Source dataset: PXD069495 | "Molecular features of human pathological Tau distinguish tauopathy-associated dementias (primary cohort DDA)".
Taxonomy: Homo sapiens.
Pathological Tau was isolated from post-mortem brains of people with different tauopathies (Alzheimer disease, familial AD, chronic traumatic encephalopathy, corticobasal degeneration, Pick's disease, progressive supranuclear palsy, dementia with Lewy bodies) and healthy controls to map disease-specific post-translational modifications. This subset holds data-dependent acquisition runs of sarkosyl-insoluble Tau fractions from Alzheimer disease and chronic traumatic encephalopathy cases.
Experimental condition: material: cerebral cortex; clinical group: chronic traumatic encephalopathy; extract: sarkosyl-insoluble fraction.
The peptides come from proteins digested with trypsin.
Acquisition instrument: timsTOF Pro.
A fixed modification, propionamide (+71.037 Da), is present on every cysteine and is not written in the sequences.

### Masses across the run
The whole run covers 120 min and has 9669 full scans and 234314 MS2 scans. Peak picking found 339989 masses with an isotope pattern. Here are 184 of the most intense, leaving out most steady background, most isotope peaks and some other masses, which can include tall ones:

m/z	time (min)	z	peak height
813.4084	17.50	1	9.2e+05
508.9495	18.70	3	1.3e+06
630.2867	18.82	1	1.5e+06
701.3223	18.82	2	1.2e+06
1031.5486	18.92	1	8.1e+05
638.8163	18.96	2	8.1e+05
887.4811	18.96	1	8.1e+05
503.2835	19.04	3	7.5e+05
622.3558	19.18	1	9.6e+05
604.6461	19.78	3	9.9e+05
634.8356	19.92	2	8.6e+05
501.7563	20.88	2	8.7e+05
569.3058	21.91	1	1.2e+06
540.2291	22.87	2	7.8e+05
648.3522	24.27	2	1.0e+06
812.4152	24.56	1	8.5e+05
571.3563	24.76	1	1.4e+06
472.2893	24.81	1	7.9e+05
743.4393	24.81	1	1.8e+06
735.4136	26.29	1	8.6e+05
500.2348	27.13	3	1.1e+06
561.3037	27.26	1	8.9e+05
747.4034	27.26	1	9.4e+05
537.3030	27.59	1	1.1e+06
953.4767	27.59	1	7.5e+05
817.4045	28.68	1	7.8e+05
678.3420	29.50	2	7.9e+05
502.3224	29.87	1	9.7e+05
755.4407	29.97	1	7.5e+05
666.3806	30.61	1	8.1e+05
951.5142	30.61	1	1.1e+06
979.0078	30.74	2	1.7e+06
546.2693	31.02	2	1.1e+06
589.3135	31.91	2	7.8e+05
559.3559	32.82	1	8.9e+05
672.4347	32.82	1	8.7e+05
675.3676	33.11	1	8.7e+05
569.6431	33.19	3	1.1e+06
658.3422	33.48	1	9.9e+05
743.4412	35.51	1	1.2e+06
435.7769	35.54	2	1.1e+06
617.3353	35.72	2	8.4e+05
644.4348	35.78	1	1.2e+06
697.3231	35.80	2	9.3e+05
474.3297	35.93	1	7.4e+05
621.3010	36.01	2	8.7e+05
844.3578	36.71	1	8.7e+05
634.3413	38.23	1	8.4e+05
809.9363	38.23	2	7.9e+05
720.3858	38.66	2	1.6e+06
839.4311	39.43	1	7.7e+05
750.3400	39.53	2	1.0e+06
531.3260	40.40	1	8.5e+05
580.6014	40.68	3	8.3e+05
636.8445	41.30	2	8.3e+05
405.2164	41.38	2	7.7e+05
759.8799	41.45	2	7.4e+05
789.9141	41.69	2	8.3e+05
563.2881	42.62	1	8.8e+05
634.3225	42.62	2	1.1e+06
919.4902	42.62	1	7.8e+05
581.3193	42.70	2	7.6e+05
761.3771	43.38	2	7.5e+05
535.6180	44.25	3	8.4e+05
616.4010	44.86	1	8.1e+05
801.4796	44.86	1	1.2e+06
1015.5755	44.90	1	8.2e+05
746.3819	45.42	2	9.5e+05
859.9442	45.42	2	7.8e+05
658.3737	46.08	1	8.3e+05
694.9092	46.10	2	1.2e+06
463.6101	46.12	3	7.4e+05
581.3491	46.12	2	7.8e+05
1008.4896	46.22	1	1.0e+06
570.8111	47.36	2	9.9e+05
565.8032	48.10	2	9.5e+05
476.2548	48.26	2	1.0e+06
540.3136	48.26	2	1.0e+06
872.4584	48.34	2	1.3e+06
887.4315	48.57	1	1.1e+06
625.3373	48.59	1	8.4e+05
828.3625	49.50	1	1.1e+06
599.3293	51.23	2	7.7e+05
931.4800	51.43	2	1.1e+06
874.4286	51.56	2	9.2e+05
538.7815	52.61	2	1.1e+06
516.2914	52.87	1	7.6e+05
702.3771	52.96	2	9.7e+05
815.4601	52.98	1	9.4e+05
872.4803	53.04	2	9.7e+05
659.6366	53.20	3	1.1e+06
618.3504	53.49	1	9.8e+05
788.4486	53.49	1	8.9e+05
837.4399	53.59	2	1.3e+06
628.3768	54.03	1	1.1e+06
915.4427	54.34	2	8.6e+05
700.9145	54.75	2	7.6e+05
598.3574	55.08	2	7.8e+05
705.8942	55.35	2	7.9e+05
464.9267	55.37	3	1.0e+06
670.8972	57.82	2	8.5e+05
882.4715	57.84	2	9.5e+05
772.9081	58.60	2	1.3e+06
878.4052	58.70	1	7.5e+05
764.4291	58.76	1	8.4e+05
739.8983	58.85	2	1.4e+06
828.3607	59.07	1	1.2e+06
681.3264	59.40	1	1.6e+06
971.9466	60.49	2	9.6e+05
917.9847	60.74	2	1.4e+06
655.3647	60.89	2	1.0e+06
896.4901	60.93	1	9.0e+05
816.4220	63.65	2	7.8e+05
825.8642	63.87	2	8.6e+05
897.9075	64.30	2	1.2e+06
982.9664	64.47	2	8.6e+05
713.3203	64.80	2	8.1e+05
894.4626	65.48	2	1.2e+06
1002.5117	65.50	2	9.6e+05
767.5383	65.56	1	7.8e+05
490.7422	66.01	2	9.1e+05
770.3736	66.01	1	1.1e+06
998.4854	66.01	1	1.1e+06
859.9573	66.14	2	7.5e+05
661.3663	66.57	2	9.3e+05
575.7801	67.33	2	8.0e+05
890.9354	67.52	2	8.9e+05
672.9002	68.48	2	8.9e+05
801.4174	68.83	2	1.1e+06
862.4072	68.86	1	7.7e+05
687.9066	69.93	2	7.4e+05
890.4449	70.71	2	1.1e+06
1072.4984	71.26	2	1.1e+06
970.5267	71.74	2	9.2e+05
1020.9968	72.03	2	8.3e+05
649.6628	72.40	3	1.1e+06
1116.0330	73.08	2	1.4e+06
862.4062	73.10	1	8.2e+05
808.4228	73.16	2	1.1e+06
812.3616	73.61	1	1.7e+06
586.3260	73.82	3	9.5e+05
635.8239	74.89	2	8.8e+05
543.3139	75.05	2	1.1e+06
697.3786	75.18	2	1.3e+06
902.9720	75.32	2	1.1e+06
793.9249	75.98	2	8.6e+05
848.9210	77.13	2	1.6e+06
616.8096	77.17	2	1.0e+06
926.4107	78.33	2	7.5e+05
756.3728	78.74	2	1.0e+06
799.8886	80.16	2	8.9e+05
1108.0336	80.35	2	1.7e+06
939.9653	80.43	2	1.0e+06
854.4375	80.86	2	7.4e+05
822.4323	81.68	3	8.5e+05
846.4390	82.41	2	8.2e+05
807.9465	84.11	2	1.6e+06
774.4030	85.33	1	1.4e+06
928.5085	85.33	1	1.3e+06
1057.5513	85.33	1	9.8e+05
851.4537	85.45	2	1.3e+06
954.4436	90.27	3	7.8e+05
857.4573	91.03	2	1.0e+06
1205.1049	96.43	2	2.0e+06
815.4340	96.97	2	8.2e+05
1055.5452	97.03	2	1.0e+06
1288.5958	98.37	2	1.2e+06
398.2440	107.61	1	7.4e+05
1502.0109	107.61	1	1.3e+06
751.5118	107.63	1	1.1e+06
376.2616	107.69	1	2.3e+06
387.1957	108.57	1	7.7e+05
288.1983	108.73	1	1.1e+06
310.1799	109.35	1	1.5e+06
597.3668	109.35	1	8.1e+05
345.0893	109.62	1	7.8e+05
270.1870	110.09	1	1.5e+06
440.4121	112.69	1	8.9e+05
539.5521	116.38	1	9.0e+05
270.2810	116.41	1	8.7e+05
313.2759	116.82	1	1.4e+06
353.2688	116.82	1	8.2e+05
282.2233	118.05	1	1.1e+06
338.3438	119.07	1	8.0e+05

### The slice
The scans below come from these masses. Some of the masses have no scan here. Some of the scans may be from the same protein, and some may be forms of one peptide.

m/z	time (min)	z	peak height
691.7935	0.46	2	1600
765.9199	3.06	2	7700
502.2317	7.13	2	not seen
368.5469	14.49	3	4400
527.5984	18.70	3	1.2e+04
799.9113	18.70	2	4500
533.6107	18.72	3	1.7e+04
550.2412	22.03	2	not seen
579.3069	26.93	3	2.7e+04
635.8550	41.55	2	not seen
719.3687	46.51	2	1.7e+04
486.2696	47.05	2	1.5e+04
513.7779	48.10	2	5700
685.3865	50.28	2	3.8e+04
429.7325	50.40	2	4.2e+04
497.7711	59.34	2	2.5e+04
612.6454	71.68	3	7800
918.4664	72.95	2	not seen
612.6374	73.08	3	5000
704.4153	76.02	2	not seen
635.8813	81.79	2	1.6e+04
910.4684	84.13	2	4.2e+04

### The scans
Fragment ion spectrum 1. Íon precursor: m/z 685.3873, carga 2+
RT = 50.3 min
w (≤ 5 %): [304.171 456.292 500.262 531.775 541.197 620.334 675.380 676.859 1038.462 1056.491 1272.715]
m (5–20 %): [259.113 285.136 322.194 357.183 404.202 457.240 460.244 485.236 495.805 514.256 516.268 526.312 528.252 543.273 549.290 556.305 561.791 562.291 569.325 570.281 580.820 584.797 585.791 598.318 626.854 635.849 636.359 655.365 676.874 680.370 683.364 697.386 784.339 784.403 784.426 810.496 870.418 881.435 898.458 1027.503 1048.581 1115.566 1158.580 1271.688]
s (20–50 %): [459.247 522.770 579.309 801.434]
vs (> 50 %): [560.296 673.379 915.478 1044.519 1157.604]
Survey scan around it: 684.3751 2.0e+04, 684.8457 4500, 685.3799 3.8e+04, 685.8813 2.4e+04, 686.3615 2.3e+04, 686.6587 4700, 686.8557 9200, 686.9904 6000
Candidate: VLLENQITHFR
Confidence: very high, 99%
Peak annotations:
m/z 285.14: internal HF
m/z 457.24: internal NQIT
m/z 459.25: y3
m/z 485.24: internal LENQ
m/z 514.26: y8-NH3(2+)
m/z 522.77: y8(2+)
m/z 543.27: y4-NH3
m/z 560.30: y4
m/z 569.33: b5
m/z 579.31: y9(2+)
m/z 598.32: b10(2+)
m/z 635.85: y10(2+)
m/z 655.37: y5-H2O
m/z 673.38: y5
m/z 676.87: parent-NH3(2+)
m/z 680.37: b6-NH3
m/z 697.39: b6
m/z 784.40: y6-NH3
m/z 801.43: y6
m/z 898.46: y7-NH3
m/z 915.48: y7
m/z 1027.50: y8-NH3
m/z 1044.52: y8
m/z 1048.58: b9
m/z 1157.60: y9

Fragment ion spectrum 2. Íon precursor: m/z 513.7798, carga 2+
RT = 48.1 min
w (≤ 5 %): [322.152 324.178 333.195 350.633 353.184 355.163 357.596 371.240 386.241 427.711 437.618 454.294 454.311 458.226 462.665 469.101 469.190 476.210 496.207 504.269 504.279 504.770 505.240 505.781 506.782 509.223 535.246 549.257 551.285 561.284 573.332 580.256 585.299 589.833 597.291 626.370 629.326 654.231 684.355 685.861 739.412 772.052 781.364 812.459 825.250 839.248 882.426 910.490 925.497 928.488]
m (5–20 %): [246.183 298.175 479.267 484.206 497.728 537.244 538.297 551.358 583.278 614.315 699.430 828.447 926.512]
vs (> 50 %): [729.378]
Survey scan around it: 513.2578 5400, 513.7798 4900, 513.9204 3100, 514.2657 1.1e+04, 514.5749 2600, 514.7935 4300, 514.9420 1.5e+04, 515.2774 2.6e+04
Candidate: TPVPQEEVK
Confidence: high, 95%
Peak annotations:
m/z 246.18: y2
m/z 298.18: b3
m/z 355.16: internal PQE
m/z 484.21: internal PQEE
m/z 504.27: y4
m/z 504.77: parent-H2O(2+)
m/z 551.29: internal PVPQE
m/z 614.32: y5-H2O
m/z 729.38: y6
m/z 781.36: b7
m/z 828.45: y7
m/z 925.50: y8

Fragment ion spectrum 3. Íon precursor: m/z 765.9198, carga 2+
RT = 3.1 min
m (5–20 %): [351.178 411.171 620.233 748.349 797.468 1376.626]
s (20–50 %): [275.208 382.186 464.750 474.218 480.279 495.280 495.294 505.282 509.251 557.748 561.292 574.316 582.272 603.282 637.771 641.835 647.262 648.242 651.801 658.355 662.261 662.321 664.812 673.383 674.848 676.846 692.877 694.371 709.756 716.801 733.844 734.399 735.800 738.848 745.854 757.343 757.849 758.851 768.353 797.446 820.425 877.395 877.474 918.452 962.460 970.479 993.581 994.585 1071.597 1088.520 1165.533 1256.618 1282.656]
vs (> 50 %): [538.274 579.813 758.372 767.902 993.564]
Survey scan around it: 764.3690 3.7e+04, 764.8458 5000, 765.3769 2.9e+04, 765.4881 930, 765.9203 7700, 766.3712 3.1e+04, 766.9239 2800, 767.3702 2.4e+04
Candidate: GQSHKPVPPTQVQK
Confidence: very low, 25%
Peak annotations:
m/z 464.75: b9(2+)
m/z 538.27: b5
m/z 673.38: y12(2+)
m/z 692.88: b13(2+)
m/z 734.40: b7
m/z 797.45: y7
m/z 993.58: y9

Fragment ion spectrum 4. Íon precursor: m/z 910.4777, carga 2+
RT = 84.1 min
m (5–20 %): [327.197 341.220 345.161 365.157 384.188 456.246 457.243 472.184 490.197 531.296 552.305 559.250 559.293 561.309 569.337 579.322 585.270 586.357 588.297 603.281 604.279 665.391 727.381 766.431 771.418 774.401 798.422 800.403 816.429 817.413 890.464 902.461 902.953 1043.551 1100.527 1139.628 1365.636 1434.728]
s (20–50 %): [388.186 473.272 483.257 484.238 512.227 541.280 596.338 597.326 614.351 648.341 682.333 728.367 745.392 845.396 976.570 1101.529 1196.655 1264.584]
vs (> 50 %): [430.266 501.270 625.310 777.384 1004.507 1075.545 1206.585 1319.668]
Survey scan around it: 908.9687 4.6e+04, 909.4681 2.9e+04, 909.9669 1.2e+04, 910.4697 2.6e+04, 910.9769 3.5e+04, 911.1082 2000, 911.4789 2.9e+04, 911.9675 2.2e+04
Candidate: SSVNLLMANLESMPVSK
Confidence: very high, 99%
Peak annotations:
m/z 341.22: internal NLL
m/z 388.19: b4
m/z 430.27: y4
m/z 473.27: a5
m/z 483.26: b5-H2O
m/z 484.24: b5-NH3
m/z 501.27: b5
m/z 561.31: y5
m/z 586.36: a6
m/z 596.34: b6-H2O
m/z 597.33: b6-NH3
m/z 614.35: b6
m/z 648.34: y6
m/z 727.38: b7-H2O
m/z 728.37: b7-NH3
m/z 745.39: b7
m/z 777.38: y7
m/z 798.42: b8-H2O
m/z 816.43: b8
m/z 890.46: y8
m/z 1004.51: y9
m/z 1043.55: b10
m/z 1075.55: y10
m/z 1206.59: y11
m/z 1319.67: y12

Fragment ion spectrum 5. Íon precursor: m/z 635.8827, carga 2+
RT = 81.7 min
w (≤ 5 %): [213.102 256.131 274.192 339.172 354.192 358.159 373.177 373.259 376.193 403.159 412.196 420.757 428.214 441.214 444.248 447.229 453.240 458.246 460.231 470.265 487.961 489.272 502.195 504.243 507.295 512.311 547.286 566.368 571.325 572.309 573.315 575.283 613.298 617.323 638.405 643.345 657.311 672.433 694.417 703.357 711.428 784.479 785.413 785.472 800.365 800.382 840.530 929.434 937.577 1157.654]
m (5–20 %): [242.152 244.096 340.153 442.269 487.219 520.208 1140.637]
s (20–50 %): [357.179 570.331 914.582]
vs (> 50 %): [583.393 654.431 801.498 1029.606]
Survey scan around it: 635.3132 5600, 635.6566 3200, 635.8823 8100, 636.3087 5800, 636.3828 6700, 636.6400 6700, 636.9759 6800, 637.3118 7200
Candidate: LQDLFAPLVVR
Confidence: very high, 99%
Peak annotations:
m/z 242.15: b2
m/z 244.10: internal QD
m/z 274.19: y2
m/z 339.17: b3-H2O
m/z 340.15: b3-NH3
m/z 357.18: b3
m/z 373.26: y3
m/z 442.27: a4
m/z 453.24: b4-NH3
m/z 470.27: b4
m/z 504.24: internal QDLF
m/z 566.37: y5-NH3
m/z 570.33: y10-H2O(2+)
m/z 583.39: y5
m/z 617.32: b5
m/z 654.43: y6
m/z 784.48: y7-NH3
m/z 785.41: b7
m/z 801.50: y7
m/z 914.58: y8
m/z 1029.61: y9
m/z 1140.64: y10-NH3
m/z 1157.65: y10

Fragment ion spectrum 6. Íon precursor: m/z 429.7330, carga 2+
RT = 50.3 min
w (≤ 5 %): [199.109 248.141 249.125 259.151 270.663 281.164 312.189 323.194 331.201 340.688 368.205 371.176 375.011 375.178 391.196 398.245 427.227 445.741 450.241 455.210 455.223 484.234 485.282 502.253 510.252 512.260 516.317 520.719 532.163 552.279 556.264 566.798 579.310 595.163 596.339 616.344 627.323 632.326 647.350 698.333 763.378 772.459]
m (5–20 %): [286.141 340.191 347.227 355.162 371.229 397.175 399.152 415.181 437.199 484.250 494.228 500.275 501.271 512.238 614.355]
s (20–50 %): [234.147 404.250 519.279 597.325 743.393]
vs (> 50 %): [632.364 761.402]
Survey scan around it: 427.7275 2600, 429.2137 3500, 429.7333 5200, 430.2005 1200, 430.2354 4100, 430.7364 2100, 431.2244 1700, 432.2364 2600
Candidate: PEIDGLSK
Confidence: very high, 99%
Peak annotations:
m/z 199.11: a2
m/z 234.15: y2
m/z 286.14: internal IDG
m/z 312.19: a3
m/z 340.19: b3
m/z 347.23: y3
m/z 404.25: y4
m/z 415.18: internal EIDG
m/z 437.20: b4-H2O
m/z 455.21: b4
m/z 494.23: b5-H2O
m/z 501.27: y5-H2O
m/z 502.25: y5-NH3
m/z 512.24: b5
m/z 519.28: y5
m/z 614.36: y6-H2O
m/z 632.36: y6
m/z 743.39: y7-H2O
m/z 761.40: y7

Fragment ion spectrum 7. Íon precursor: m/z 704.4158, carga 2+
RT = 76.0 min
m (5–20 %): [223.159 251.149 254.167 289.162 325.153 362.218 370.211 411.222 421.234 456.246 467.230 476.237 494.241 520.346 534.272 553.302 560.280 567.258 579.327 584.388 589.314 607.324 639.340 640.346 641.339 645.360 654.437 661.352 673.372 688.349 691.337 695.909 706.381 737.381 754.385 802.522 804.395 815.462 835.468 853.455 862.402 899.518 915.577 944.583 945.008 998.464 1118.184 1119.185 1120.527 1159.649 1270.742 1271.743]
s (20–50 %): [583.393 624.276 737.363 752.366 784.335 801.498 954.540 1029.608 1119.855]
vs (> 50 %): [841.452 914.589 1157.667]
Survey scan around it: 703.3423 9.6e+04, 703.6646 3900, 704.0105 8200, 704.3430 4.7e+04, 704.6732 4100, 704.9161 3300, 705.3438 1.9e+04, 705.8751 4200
Relative to scan 5, the neutral mass is about 137.07 Da heavier. The peaks in common include that scan's y5, y6, y7, y8, y9 and y10. Moved by the same mass: that scan's b3 to 494.24 (b4 here), b4 to 607.32 (b5 here), b5 to 754.39 (b6 here).
Candidate: HLQDLFAPLVVR
Confidence: very high, 99%
Peak annotations:
m/z 223.16: a2
m/z 251.15: b2
m/z 494.24: b4
m/z 579.33: y10(2+)
m/z 583.39: y5
m/z 589.31: b5-H2O
m/z 607.32: b5
m/z 654.44: y6
m/z 695.91: parent-NH3(2+)
m/z 737.36: b6-NH3
m/z 754.39: b6
m/z 801.50: y7
m/z 914.59: y8
m/z 1029.61: y9
m/z 1157.67: y10
m/z 1270.74: y11
m/z 1271.74: y11 M+1

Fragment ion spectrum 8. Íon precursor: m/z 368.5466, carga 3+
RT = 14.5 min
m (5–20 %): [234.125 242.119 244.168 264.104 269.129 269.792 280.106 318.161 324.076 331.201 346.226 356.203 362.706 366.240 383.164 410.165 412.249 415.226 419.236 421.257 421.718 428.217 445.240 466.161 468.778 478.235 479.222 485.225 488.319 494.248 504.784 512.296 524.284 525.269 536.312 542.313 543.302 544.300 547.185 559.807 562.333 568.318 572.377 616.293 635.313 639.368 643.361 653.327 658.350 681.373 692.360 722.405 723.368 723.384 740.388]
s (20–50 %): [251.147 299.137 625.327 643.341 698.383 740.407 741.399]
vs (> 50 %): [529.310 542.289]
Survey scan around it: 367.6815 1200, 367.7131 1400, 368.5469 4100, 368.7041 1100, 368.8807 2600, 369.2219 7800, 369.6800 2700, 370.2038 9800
Candidate: ILHPTPNSPK
Confidence: very high, 99%
Peak annotations:
m/z 244.17: y2
m/z 299.14: internal PNS
m/z 331.20: y3
m/z 346.23: b3-H2O
m/z 428.22: y4-NH3
m/z 445.24: y4
m/z 524.28: y5-H2O
m/z 525.27: y5-NH3
m/z 542.29: y5
m/z 562.33: b5
m/z 625.33: y6-H2O
m/z 643.34: y6
m/z 723.37: y7-NH3
m/z 740.39: y7

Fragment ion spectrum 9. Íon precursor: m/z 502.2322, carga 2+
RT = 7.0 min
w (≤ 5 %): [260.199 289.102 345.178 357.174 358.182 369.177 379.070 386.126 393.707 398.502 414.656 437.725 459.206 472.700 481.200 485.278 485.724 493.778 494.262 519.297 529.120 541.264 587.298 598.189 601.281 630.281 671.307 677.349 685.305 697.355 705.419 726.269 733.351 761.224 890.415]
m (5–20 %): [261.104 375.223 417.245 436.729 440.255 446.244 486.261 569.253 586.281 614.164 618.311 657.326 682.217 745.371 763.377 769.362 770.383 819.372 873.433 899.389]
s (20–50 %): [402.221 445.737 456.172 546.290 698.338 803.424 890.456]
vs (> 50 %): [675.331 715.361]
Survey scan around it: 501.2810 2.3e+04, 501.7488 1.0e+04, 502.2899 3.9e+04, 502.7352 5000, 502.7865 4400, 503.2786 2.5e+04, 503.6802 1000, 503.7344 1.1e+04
Candidate: NCPDQDLK
Confidence: high, 95%
Peak annotations:
m/z 260.20: y2
m/z 261.10: a2
m/z 289.10: b2
m/z 358.18: y6(2+)
m/z 375.22: y3
m/z 456.17: internal PDQD
m/z 485.28: y4-H2O
m/z 486.26: y4-NH3
m/z 569.25: internal PDQDL
m/z 601.28: y5-NH3
m/z 618.31: y5
m/z 697.36: y6-H2O
m/z 698.34: y6-NH3
m/z 715.36: y6

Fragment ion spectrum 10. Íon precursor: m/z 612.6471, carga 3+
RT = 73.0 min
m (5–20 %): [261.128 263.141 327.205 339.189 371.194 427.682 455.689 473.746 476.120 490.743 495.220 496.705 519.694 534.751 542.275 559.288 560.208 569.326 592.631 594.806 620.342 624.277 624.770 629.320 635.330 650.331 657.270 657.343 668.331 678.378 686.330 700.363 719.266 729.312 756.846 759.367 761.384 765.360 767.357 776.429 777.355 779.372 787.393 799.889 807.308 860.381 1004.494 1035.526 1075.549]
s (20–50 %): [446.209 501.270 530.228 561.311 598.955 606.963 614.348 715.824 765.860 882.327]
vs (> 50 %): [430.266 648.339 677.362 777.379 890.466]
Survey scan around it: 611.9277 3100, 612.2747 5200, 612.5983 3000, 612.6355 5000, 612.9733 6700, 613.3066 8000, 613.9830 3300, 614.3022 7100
Relative to scan 4, the neutral mass is about 15.98 Da heavier. Recurring here: that scan's b6, y4, y5, y6, y7, y8, y9 and y10. Shifted by that mass: scan 4's b7 to 761.38.
Candidate: SSVNLLM[+15.9949]ANLESMPVSK
Confidence: very high, 99%
Peak annotations:
m/z 327.21: internal VNL
m/z 430.27: y4
m/z 446.21: internal LM[+15.9949]AN
m/z 501.27: b5
m/z 561.31: y5
m/z 606.96: parent-NH3(3+)
m/z 614.35: b6
m/z 648.34: y6
m/z 668.33: y12(2+)
m/z 759.37: y7-H2O
m/z 761.38: b7
m/z 777.38: y7
m/z 890.47: y8
m/z 1004.49: y9
m/z 1075.55: y10

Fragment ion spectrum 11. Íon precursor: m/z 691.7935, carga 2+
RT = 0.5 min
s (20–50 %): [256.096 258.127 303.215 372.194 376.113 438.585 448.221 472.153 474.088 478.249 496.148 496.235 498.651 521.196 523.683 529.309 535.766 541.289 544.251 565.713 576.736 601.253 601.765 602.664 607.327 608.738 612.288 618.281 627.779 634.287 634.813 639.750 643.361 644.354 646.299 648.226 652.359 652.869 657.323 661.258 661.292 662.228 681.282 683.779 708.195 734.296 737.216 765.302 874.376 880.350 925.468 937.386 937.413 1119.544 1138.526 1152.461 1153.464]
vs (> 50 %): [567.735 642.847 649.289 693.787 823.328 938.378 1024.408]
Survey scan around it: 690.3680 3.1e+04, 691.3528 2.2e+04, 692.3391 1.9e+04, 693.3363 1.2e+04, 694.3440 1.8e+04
Candidate: MVQSGGCSANDSR
Confidence: very high, 99%
Peak annotations:
m/z 544.25: y5-H2O
m/z 567.74: y11-H2O(2+)
m/z 576.74: y11(2+)
m/z 649.29: y6
m/z 734.30: b7
m/z 823.33: y7
m/z 880.35: y8
m/z 937.39: y9
m/z 1024.41: y10
m/z 1152.46: y11

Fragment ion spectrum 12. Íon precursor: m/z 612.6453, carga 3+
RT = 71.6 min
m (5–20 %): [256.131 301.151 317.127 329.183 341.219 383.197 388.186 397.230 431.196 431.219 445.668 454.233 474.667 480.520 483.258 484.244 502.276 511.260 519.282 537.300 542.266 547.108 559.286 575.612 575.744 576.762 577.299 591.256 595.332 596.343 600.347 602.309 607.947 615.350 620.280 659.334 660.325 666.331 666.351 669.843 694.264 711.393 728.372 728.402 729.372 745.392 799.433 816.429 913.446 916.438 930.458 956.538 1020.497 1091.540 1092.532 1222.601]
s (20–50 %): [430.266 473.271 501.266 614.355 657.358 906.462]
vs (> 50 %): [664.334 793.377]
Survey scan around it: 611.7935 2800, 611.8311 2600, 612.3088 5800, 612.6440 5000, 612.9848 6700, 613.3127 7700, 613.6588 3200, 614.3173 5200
Same precursor as scan 10. A modification may sit on another residue here, which would move the fragments between the two sites. Recurring here: that scan's b5, b6 and y4.
Candidate: SSVNLLMANLESM[+15.9949]PVSK
Confidence: very high, 99%
Peak annotations:
m/z 256.13: b3-H2O
m/z 301.15: internal SVN
m/z 317.13: internal MAN
m/z 341.22: internal NLL
m/z 388.19: b4
m/z 430.27: y4
m/z 431.20: internal SM[+15.9949]PV
m/z 473.27: a5
m/z 483.26: b5-H2O
m/z 484.24: b5-NH3
m/z 501.27: b5
m/z 559.29: y5-H2O
m/z 577.30: y5
m/z 596.34: b6-H2O
m/z 614.36: b6
m/z 659.33: y12-H2O(2+)
m/z 664.33: y6
m/z 728.37: b7-NH3
m/z 745.39: b7
m/z 793.38: y7
m/z 816.43: b8
m/z 906.46: y8
m/z 913.45: b9-NH3
m/z 1020.50: y9
m/z 1091.54: y10

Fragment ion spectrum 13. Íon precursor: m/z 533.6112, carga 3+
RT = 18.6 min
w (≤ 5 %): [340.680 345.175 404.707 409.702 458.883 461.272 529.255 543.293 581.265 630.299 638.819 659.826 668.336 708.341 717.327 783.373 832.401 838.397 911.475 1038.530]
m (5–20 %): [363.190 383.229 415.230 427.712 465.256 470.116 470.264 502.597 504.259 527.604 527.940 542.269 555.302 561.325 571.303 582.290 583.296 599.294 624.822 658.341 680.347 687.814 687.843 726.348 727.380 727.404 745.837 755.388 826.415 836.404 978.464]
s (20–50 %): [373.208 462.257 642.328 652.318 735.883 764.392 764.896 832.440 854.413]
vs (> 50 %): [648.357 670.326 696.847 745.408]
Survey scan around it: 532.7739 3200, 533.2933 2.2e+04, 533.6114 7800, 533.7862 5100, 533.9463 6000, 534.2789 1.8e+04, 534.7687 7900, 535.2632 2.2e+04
Candidate: AGGGRPSSPSPSVVSEK
Confidence: very high, 99%
Peak annotations:
m/z 345.18: y3-H2O
m/z 363.19: y3
m/z 373.21: y7(2+)
m/z 383.23: internal PSVV
m/z 427.71: b10(2+)
m/z 462.26: y4
m/z 465.26: y9(2+)
m/z 470.26: internal PSVVS
m/z 527.60: parent-H2O(3+)
m/z 527.94: parent-NH3(3+)
m/z 555.30: a7
m/z 561.33: y5
m/z 583.30: b7
m/z 642.33: a8
m/z 648.36: y6
m/z 652.32: b8-H2O
m/z 670.33: b8
m/z 727.40: y7-H2O
m/z 735.88: y15(2+)
m/z 745.41: y7
m/z 755.39: y16-H2O(2+)
m/z 764.39: y16(2+)
m/z 764.90: y16(2+) M+1
m/z 826.42: a10
m/z 832.44: y8
m/z 836.40: b10-H2O
m/z 854.41: b10
m/z 911.48: y9-H2O

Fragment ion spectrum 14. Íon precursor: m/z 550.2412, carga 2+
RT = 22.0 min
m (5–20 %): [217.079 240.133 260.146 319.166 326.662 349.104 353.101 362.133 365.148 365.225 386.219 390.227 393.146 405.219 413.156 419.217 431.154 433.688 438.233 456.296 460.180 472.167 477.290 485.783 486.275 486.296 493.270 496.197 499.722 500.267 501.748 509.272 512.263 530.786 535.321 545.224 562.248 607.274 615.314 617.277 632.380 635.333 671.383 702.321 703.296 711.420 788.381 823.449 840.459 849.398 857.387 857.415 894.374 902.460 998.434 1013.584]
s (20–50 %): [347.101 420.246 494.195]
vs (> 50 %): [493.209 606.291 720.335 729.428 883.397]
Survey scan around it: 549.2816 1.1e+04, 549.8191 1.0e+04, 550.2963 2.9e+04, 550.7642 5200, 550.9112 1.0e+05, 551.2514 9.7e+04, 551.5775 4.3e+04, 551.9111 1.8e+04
Candidate: TDYNLCN[+0.9840]GK
Confidence: high, 95%
Peak annotations:
m/z 217.08: b2
m/z 319.17: y3
m/z 347.10: internal CN[+0.9840]G
m/z 362.13: b3-H2O
m/z 433.69: y7-NH3(2+)
m/z 493.21: y4
m/z 494.20: b4
m/z 499.72: y8(2+)
m/z 606.29: y5
m/z 607.27: b5
m/z 703.30: y6-NH3
m/z 720.34: y6
m/z 883.40: y7
m/z 998.43: y8

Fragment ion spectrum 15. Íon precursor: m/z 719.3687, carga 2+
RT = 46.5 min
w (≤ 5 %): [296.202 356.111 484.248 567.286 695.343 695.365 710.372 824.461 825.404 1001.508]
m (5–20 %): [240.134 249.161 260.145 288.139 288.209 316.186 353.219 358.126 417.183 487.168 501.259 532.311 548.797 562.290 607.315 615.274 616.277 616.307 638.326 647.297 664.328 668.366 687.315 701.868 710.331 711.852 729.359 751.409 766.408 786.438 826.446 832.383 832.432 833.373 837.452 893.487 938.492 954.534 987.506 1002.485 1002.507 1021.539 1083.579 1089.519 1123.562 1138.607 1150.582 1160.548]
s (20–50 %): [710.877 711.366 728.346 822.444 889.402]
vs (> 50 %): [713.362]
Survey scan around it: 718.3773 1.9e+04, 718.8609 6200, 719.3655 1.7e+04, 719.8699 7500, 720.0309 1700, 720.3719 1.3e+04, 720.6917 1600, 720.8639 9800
Candidate: CLEQAALVNYSR
Confidence: very high, 99%
Peak annotations:
m/z 260.15: a2
m/z 288.14: b2
m/z 417.18: b3
m/z 567.29: y10-NH3(2+)
m/z 616.28: b5
m/z 638.33: y5
m/z 687.32: b6
m/z 751.41: y6
m/z 822.44: y7
m/z 893.49: y8
m/z 1021.54: y9
m/z 1150.58: y10

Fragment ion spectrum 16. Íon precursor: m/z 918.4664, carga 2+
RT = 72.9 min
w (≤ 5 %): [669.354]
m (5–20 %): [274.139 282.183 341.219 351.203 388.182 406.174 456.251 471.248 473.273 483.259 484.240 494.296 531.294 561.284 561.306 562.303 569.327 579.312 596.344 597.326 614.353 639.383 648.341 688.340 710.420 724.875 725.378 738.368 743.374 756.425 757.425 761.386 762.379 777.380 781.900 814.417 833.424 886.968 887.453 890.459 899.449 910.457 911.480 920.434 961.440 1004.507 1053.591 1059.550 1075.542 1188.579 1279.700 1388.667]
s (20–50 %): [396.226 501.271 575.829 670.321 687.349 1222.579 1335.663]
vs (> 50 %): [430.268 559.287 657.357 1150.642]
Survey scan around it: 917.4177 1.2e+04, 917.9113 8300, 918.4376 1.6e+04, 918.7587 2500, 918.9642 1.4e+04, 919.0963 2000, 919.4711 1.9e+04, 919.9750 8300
Same neutral mass as scan 10, in a different charge state and at about the same time. Recurring here: that scan's b7, y4, y5, y6, y7, y8, y9 and y10.
Candidate: SSVNLLM[+15.9949]ANLESMPVSK
Confidence: very high, 99%
Peak annotations:
m/z 274.14: b3
m/z 341.22: internal NLL
m/z 388.18: b4
m/z 430.27: y4
m/z 473.27: a5
m/z 483.26: b5-H2O
m/z 484.24: b5-NH3
m/z 501.27: b5
m/z 561.31: y5
m/z 596.34: b6-H2O
m/z 597.33: b6-NH3
m/z 614.35: b6
m/z 648.34: y6
m/z 724.88: y13(2+)
m/z 725.38: y13(2+) M+1
m/z 743.37: b7-H2O
m/z 761.39: b7
m/z 777.38: y7
m/z 781.90: y14(2+)
m/z 814.42: b8-H2O
m/z 890.46: y8
m/z 1004.51: y9
m/z 1059.55: b10
m/z 1075.54: y10
m/z 1188.58: b11
m/z 1222.58: y11
m/z 1335.66: y12
m/z 1388.67: b13-H2O

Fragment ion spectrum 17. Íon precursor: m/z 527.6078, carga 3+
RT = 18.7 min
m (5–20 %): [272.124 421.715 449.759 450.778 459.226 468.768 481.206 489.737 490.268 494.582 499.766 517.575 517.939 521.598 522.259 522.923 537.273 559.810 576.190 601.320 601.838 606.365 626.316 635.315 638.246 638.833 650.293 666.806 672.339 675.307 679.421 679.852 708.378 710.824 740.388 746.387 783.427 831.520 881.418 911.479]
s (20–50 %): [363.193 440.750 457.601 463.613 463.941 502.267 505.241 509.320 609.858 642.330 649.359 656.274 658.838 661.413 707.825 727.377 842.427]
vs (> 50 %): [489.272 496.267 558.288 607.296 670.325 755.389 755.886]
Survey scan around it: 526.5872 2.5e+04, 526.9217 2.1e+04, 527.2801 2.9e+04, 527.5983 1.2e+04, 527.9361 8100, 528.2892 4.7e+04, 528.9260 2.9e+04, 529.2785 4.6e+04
Candidate: no reliable match

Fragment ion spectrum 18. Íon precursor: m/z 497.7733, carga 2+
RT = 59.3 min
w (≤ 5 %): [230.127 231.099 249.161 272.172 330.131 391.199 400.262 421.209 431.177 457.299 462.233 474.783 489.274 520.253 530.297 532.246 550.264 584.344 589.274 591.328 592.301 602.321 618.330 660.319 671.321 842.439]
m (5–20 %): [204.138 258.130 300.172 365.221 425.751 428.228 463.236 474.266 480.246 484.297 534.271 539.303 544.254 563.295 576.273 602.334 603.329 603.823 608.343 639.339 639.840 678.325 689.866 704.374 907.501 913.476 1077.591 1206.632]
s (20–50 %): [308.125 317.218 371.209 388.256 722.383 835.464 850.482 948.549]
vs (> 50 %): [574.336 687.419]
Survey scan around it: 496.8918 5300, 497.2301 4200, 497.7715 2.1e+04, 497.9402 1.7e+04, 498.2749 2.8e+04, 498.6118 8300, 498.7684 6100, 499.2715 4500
Candidate: SGYLWAIGK
Confidence: very high, 99%
Peak annotations:
m/z 204.14: y2
m/z 300.17: internal LW
m/z 308.13: b3
m/z 317.22: y3
m/z 371.21: internal LWA
m/z 388.26: y4
m/z 421.21: b4
m/z 425.75: y7(2+)
m/z 428.23: internal WAIG
m/z 463.24: internal YLW
m/z 520.25: internal GYLW
m/z 534.27: internal YLWA
m/z 574.34: y5
m/z 589.27: b5-H2O
m/z 660.32: b6-H2O
m/z 678.33: b6
m/z 687.42: y6
m/z 850.48: y7
m/z 907.50: y8

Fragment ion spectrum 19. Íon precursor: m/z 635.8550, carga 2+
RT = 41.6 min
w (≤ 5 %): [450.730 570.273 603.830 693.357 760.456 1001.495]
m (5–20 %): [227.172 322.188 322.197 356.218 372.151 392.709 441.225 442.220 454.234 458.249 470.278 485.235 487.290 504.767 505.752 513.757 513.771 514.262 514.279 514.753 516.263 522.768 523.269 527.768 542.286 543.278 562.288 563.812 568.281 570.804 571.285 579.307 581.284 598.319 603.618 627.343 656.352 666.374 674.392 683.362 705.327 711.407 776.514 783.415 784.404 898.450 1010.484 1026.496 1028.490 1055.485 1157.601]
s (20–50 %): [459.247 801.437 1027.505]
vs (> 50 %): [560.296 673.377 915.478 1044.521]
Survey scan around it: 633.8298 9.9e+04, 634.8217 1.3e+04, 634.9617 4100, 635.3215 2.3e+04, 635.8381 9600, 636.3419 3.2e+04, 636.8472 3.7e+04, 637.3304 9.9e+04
Against scan 1, the neutral mass is about 99.06 Da lighter. The peaks in common include that scan's y4, y5, y6, y7, y8, y8(2+), y9 and y9(2+). Moved by the same mass: scan 1's b6 to 598.32 (b5 here).
Candidate: LLENQITHFR
Confidence: very high, 99%
Peak annotations:
m/z 227.17: b2
m/z 322.19: y2
m/z 356.22: b3
m/z 372.15: internal ENQ
m/z 392.71: y6-NH3(2+)
m/z 442.22: y3-NH3
m/z 458.25: y7(2+)
m/z 459.25: y3
m/z 485.24: internal LENQ
m/z 513.76: y8-H2O(2+)
m/z 514.26: y8-H2O(2+) M+1
m/z 522.77: y8(2+)
m/z 542.29: y4-H2O
m/z 560.30: y4
m/z 579.31: y9(2+)
m/z 598.32: b5
m/z 627.34: parent-NH3(2+)
m/z 656.35: y5-NH3
m/z 673.38: y5
m/z 711.41: b6
m/z 784.40: y6-NH3
m/z 801.44: y6
m/z 898.45: y7-NH3
m/z 915.48: y7
m/z 1027.51: y8-NH3
m/z 1044.52: y8
m/z 1157.60: y9

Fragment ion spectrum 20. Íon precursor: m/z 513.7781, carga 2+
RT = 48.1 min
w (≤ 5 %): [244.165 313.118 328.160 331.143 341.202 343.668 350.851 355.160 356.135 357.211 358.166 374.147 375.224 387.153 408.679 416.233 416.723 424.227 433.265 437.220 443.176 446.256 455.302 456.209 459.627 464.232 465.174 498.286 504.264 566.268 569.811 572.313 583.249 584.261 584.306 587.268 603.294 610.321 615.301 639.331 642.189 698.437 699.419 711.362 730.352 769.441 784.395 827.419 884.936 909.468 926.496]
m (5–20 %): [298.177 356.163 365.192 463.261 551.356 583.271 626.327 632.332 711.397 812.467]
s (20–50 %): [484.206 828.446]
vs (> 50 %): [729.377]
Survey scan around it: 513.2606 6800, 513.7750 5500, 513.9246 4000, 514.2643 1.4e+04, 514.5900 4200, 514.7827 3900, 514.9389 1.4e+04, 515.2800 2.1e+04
Same precursor as scan 2 and at about the same time. Recurring here: scan 2's b3, y4, y6 and y7.
Candidate: TPVPQEEVK
Confidence: very high, 99%
Peak annotations:
m/z 298.18: b3
m/z 355.16: internal PQE
m/z 357.21: y3-H2O
m/z 365.19: y6(2+)
m/z 375.22: y3
m/z 387.15: internal QEE
m/z 463.26: y8(2+)
m/z 484.21: internal PQEE
m/z 504.26: y4
m/z 583.27: internal PQEEV
m/z 615.30: y5-NH3
m/z 632.33: y5
m/z 711.36: y6-H2O
m/z 729.38: y6
m/z 828.45: y7

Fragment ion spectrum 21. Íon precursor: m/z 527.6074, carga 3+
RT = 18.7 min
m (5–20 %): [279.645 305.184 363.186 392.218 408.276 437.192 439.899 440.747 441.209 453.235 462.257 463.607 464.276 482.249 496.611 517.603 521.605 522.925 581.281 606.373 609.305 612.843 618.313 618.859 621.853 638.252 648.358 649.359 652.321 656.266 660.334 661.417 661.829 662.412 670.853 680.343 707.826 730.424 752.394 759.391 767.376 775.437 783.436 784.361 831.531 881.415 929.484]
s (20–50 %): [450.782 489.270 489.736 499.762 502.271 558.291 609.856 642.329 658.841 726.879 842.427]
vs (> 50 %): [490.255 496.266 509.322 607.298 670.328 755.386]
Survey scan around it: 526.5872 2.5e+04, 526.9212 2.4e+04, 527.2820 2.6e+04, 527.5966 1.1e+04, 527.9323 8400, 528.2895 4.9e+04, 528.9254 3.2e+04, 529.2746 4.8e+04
Relative to scan 13, this peptide measures about 18.01 Da lighter. Shared peaks include that scan's b8, y3, y4 and y6. Moved by the same mass, divided by the ion's charge: scan 13's y15(2+) to 726.88, y16(2+) to 755.39.
Candidate: AGGGRPSSPS[-18.0106]PSVVSEK
Confidence: moderate, 80%
Other candidates: AGGGRPSSPSPS[-18.0106]VVSEK - very low, 5%
Localization is not certain.
Peak annotations (best match):
m/z 363.19: y3
m/z 462.26: y4
m/z 496.27: b6
m/z 499.76: y10(2+)
m/z 521.61: parent-H2O(3+)
m/z 642.33: a8
m/z 648.36: y6
m/z 652.32: b8-H2O
m/z 670.33: b8
m/z 726.88: y15(2+)
m/z 755.39: y16(2+)
m/z 767.38: b9

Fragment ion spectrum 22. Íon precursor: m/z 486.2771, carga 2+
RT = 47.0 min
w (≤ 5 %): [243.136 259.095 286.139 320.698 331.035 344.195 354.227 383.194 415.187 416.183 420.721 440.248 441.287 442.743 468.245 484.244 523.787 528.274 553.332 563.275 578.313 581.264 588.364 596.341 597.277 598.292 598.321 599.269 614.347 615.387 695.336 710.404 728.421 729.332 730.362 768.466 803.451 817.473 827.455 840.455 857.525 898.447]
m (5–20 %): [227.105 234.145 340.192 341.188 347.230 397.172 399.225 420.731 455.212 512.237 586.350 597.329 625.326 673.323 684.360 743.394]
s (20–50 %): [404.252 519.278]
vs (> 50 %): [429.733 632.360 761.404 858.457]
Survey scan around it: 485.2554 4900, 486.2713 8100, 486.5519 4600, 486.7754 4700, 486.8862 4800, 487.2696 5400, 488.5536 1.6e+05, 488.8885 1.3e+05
Relative to scan 6, the neutral mass is about 113.09 Da heavier. Recurring here: that scan's y2, y3, y4, y5, y6 and y7. Shifted by that mass: scan 6's b5 to 625.33 (b6 here).
Candidate: LPEIDGLSK
Confidence: very high, 99%
Peak annotations:
m/z 227.11: internal PE
m/z 234.15: y2
m/z 243.14: internal EI
m/z 286.14: internal IDG
m/z 340.19: b3
m/z 347.23: y3
m/z 399.23: internal IDGL
m/z 404.25: y4
m/z 420.73: y8-H2O(2+)
m/z 429.73: y8(2+)
m/z 455.21: internal PEID
m/z 512.24: internal PEIDG
m/z 519.28: y5
m/z 597.33: a6
m/z 614.35: y6-H2O
m/z 625.33: b6
m/z 632.36: y6
m/z 743.39: y7-H2O
m/z 761.40: y7
m/z 840.46: y8-H2O
m/z 858.46: y8

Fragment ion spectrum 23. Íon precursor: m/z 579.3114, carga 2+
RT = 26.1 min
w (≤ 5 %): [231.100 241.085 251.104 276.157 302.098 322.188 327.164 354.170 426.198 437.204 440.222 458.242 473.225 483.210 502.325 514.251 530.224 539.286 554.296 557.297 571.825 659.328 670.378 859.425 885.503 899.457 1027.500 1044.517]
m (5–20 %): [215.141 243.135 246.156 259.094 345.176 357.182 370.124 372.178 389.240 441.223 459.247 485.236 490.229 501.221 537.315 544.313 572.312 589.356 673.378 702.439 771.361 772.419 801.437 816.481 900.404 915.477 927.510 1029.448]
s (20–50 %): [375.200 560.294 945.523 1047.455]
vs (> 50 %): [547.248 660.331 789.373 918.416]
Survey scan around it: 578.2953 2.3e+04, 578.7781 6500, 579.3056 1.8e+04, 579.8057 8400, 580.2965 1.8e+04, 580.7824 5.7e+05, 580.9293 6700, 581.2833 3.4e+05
Compared with scan 19, this peptide measures about 113.09 Da lighter. Shared peaks include scan 19's y2, y3, y4, y5, y6, y7, y7(2+) and y8. Shifted by that mass: that scan's b3 to 243.14 (b2 here), b5 to 485.24 (b4 here).
Candidate: LENQITHFR
Confidence: high, 90%
Peak annotations:
m/z 215.14: a2
m/z 243.14: b2
m/z 322.19: y2
m/z 357.18: b3
m/z 458.24: y7(2+)
m/z 459.25: y3
m/z 485.24: b4
m/z 514.25: y8-NH3(2+)
m/z 560.29: y4
m/z 673.38: y5
m/z 801.44: y6
m/z 915.48: y7
m/z 1027.50: y8-NH3
m/z 1044.52: y8

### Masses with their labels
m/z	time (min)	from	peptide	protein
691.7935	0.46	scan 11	MVQSGGCSANDSR	CADPS
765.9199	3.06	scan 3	GQSHKPVPPTQVQK (only a guess)	CADPS, if the peptide is right
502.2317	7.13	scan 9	NCPDQDLK	CADPS
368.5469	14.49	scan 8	ILHPTPNSPK	CADPS
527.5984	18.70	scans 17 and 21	AGGGRPSSPS[-18.0106]PSVVSEK (site uncertain)	CADPS
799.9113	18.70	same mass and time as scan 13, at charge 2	AGGGRPSSPSPSVVSEK	CADPS
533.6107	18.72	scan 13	AGGGRPSSPSPSVVSEK	CADPS
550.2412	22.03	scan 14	TDYNLCN[+0.9840]GK	CADPS
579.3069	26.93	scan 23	LENQITHFR	CADPS
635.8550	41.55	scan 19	LLENQITHFR	CADPS
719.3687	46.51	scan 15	CLEQAALVNYSR	CADPS
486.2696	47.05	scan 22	LPEIDGLSK	CADPS (or a close relative)
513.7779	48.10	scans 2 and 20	TPVPQEEVK	CADPS
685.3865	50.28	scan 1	VLLENQITHFR	CADPS
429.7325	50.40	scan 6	PEIDGLSK	CADPS (or a close relative)
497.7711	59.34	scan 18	SGYLWAIGK	CADPS
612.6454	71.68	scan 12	SSVNLLMANLESM[+15.9949]PVSK	CADPS
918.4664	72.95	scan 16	SSVNLLM[+15.9949]ANLESMPVSK	CADPS
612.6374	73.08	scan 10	SSVNLLM[+15.9949]ANLESMPVSK	CADPS
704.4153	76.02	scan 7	HLQDLFAPLVVR	CADPS
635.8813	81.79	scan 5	LQDLFAPLVVR	CADPS
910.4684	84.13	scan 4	SSVNLLMANLESMPVSK	CADPS

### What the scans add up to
- Scans 1, 2, 4, 5, 6, 7, 8, 9, 10, 11, 12, 13, 14, 15, 16, 18, 19, 20, 21, 22 and 23: 16 peptides of Calcium-dependent secretion activator 1 (CADPS, Q9ULU8). These scans cover residues 84-100, 196-208, 222-230, 345-361, 481-490, 502-509, 525-533, 788-798, 827-835, 841-852, 960-968 and 972-983 of its 1353 residues. 2 of the peptides could also come from a close relative. Scan 3 may belong here too.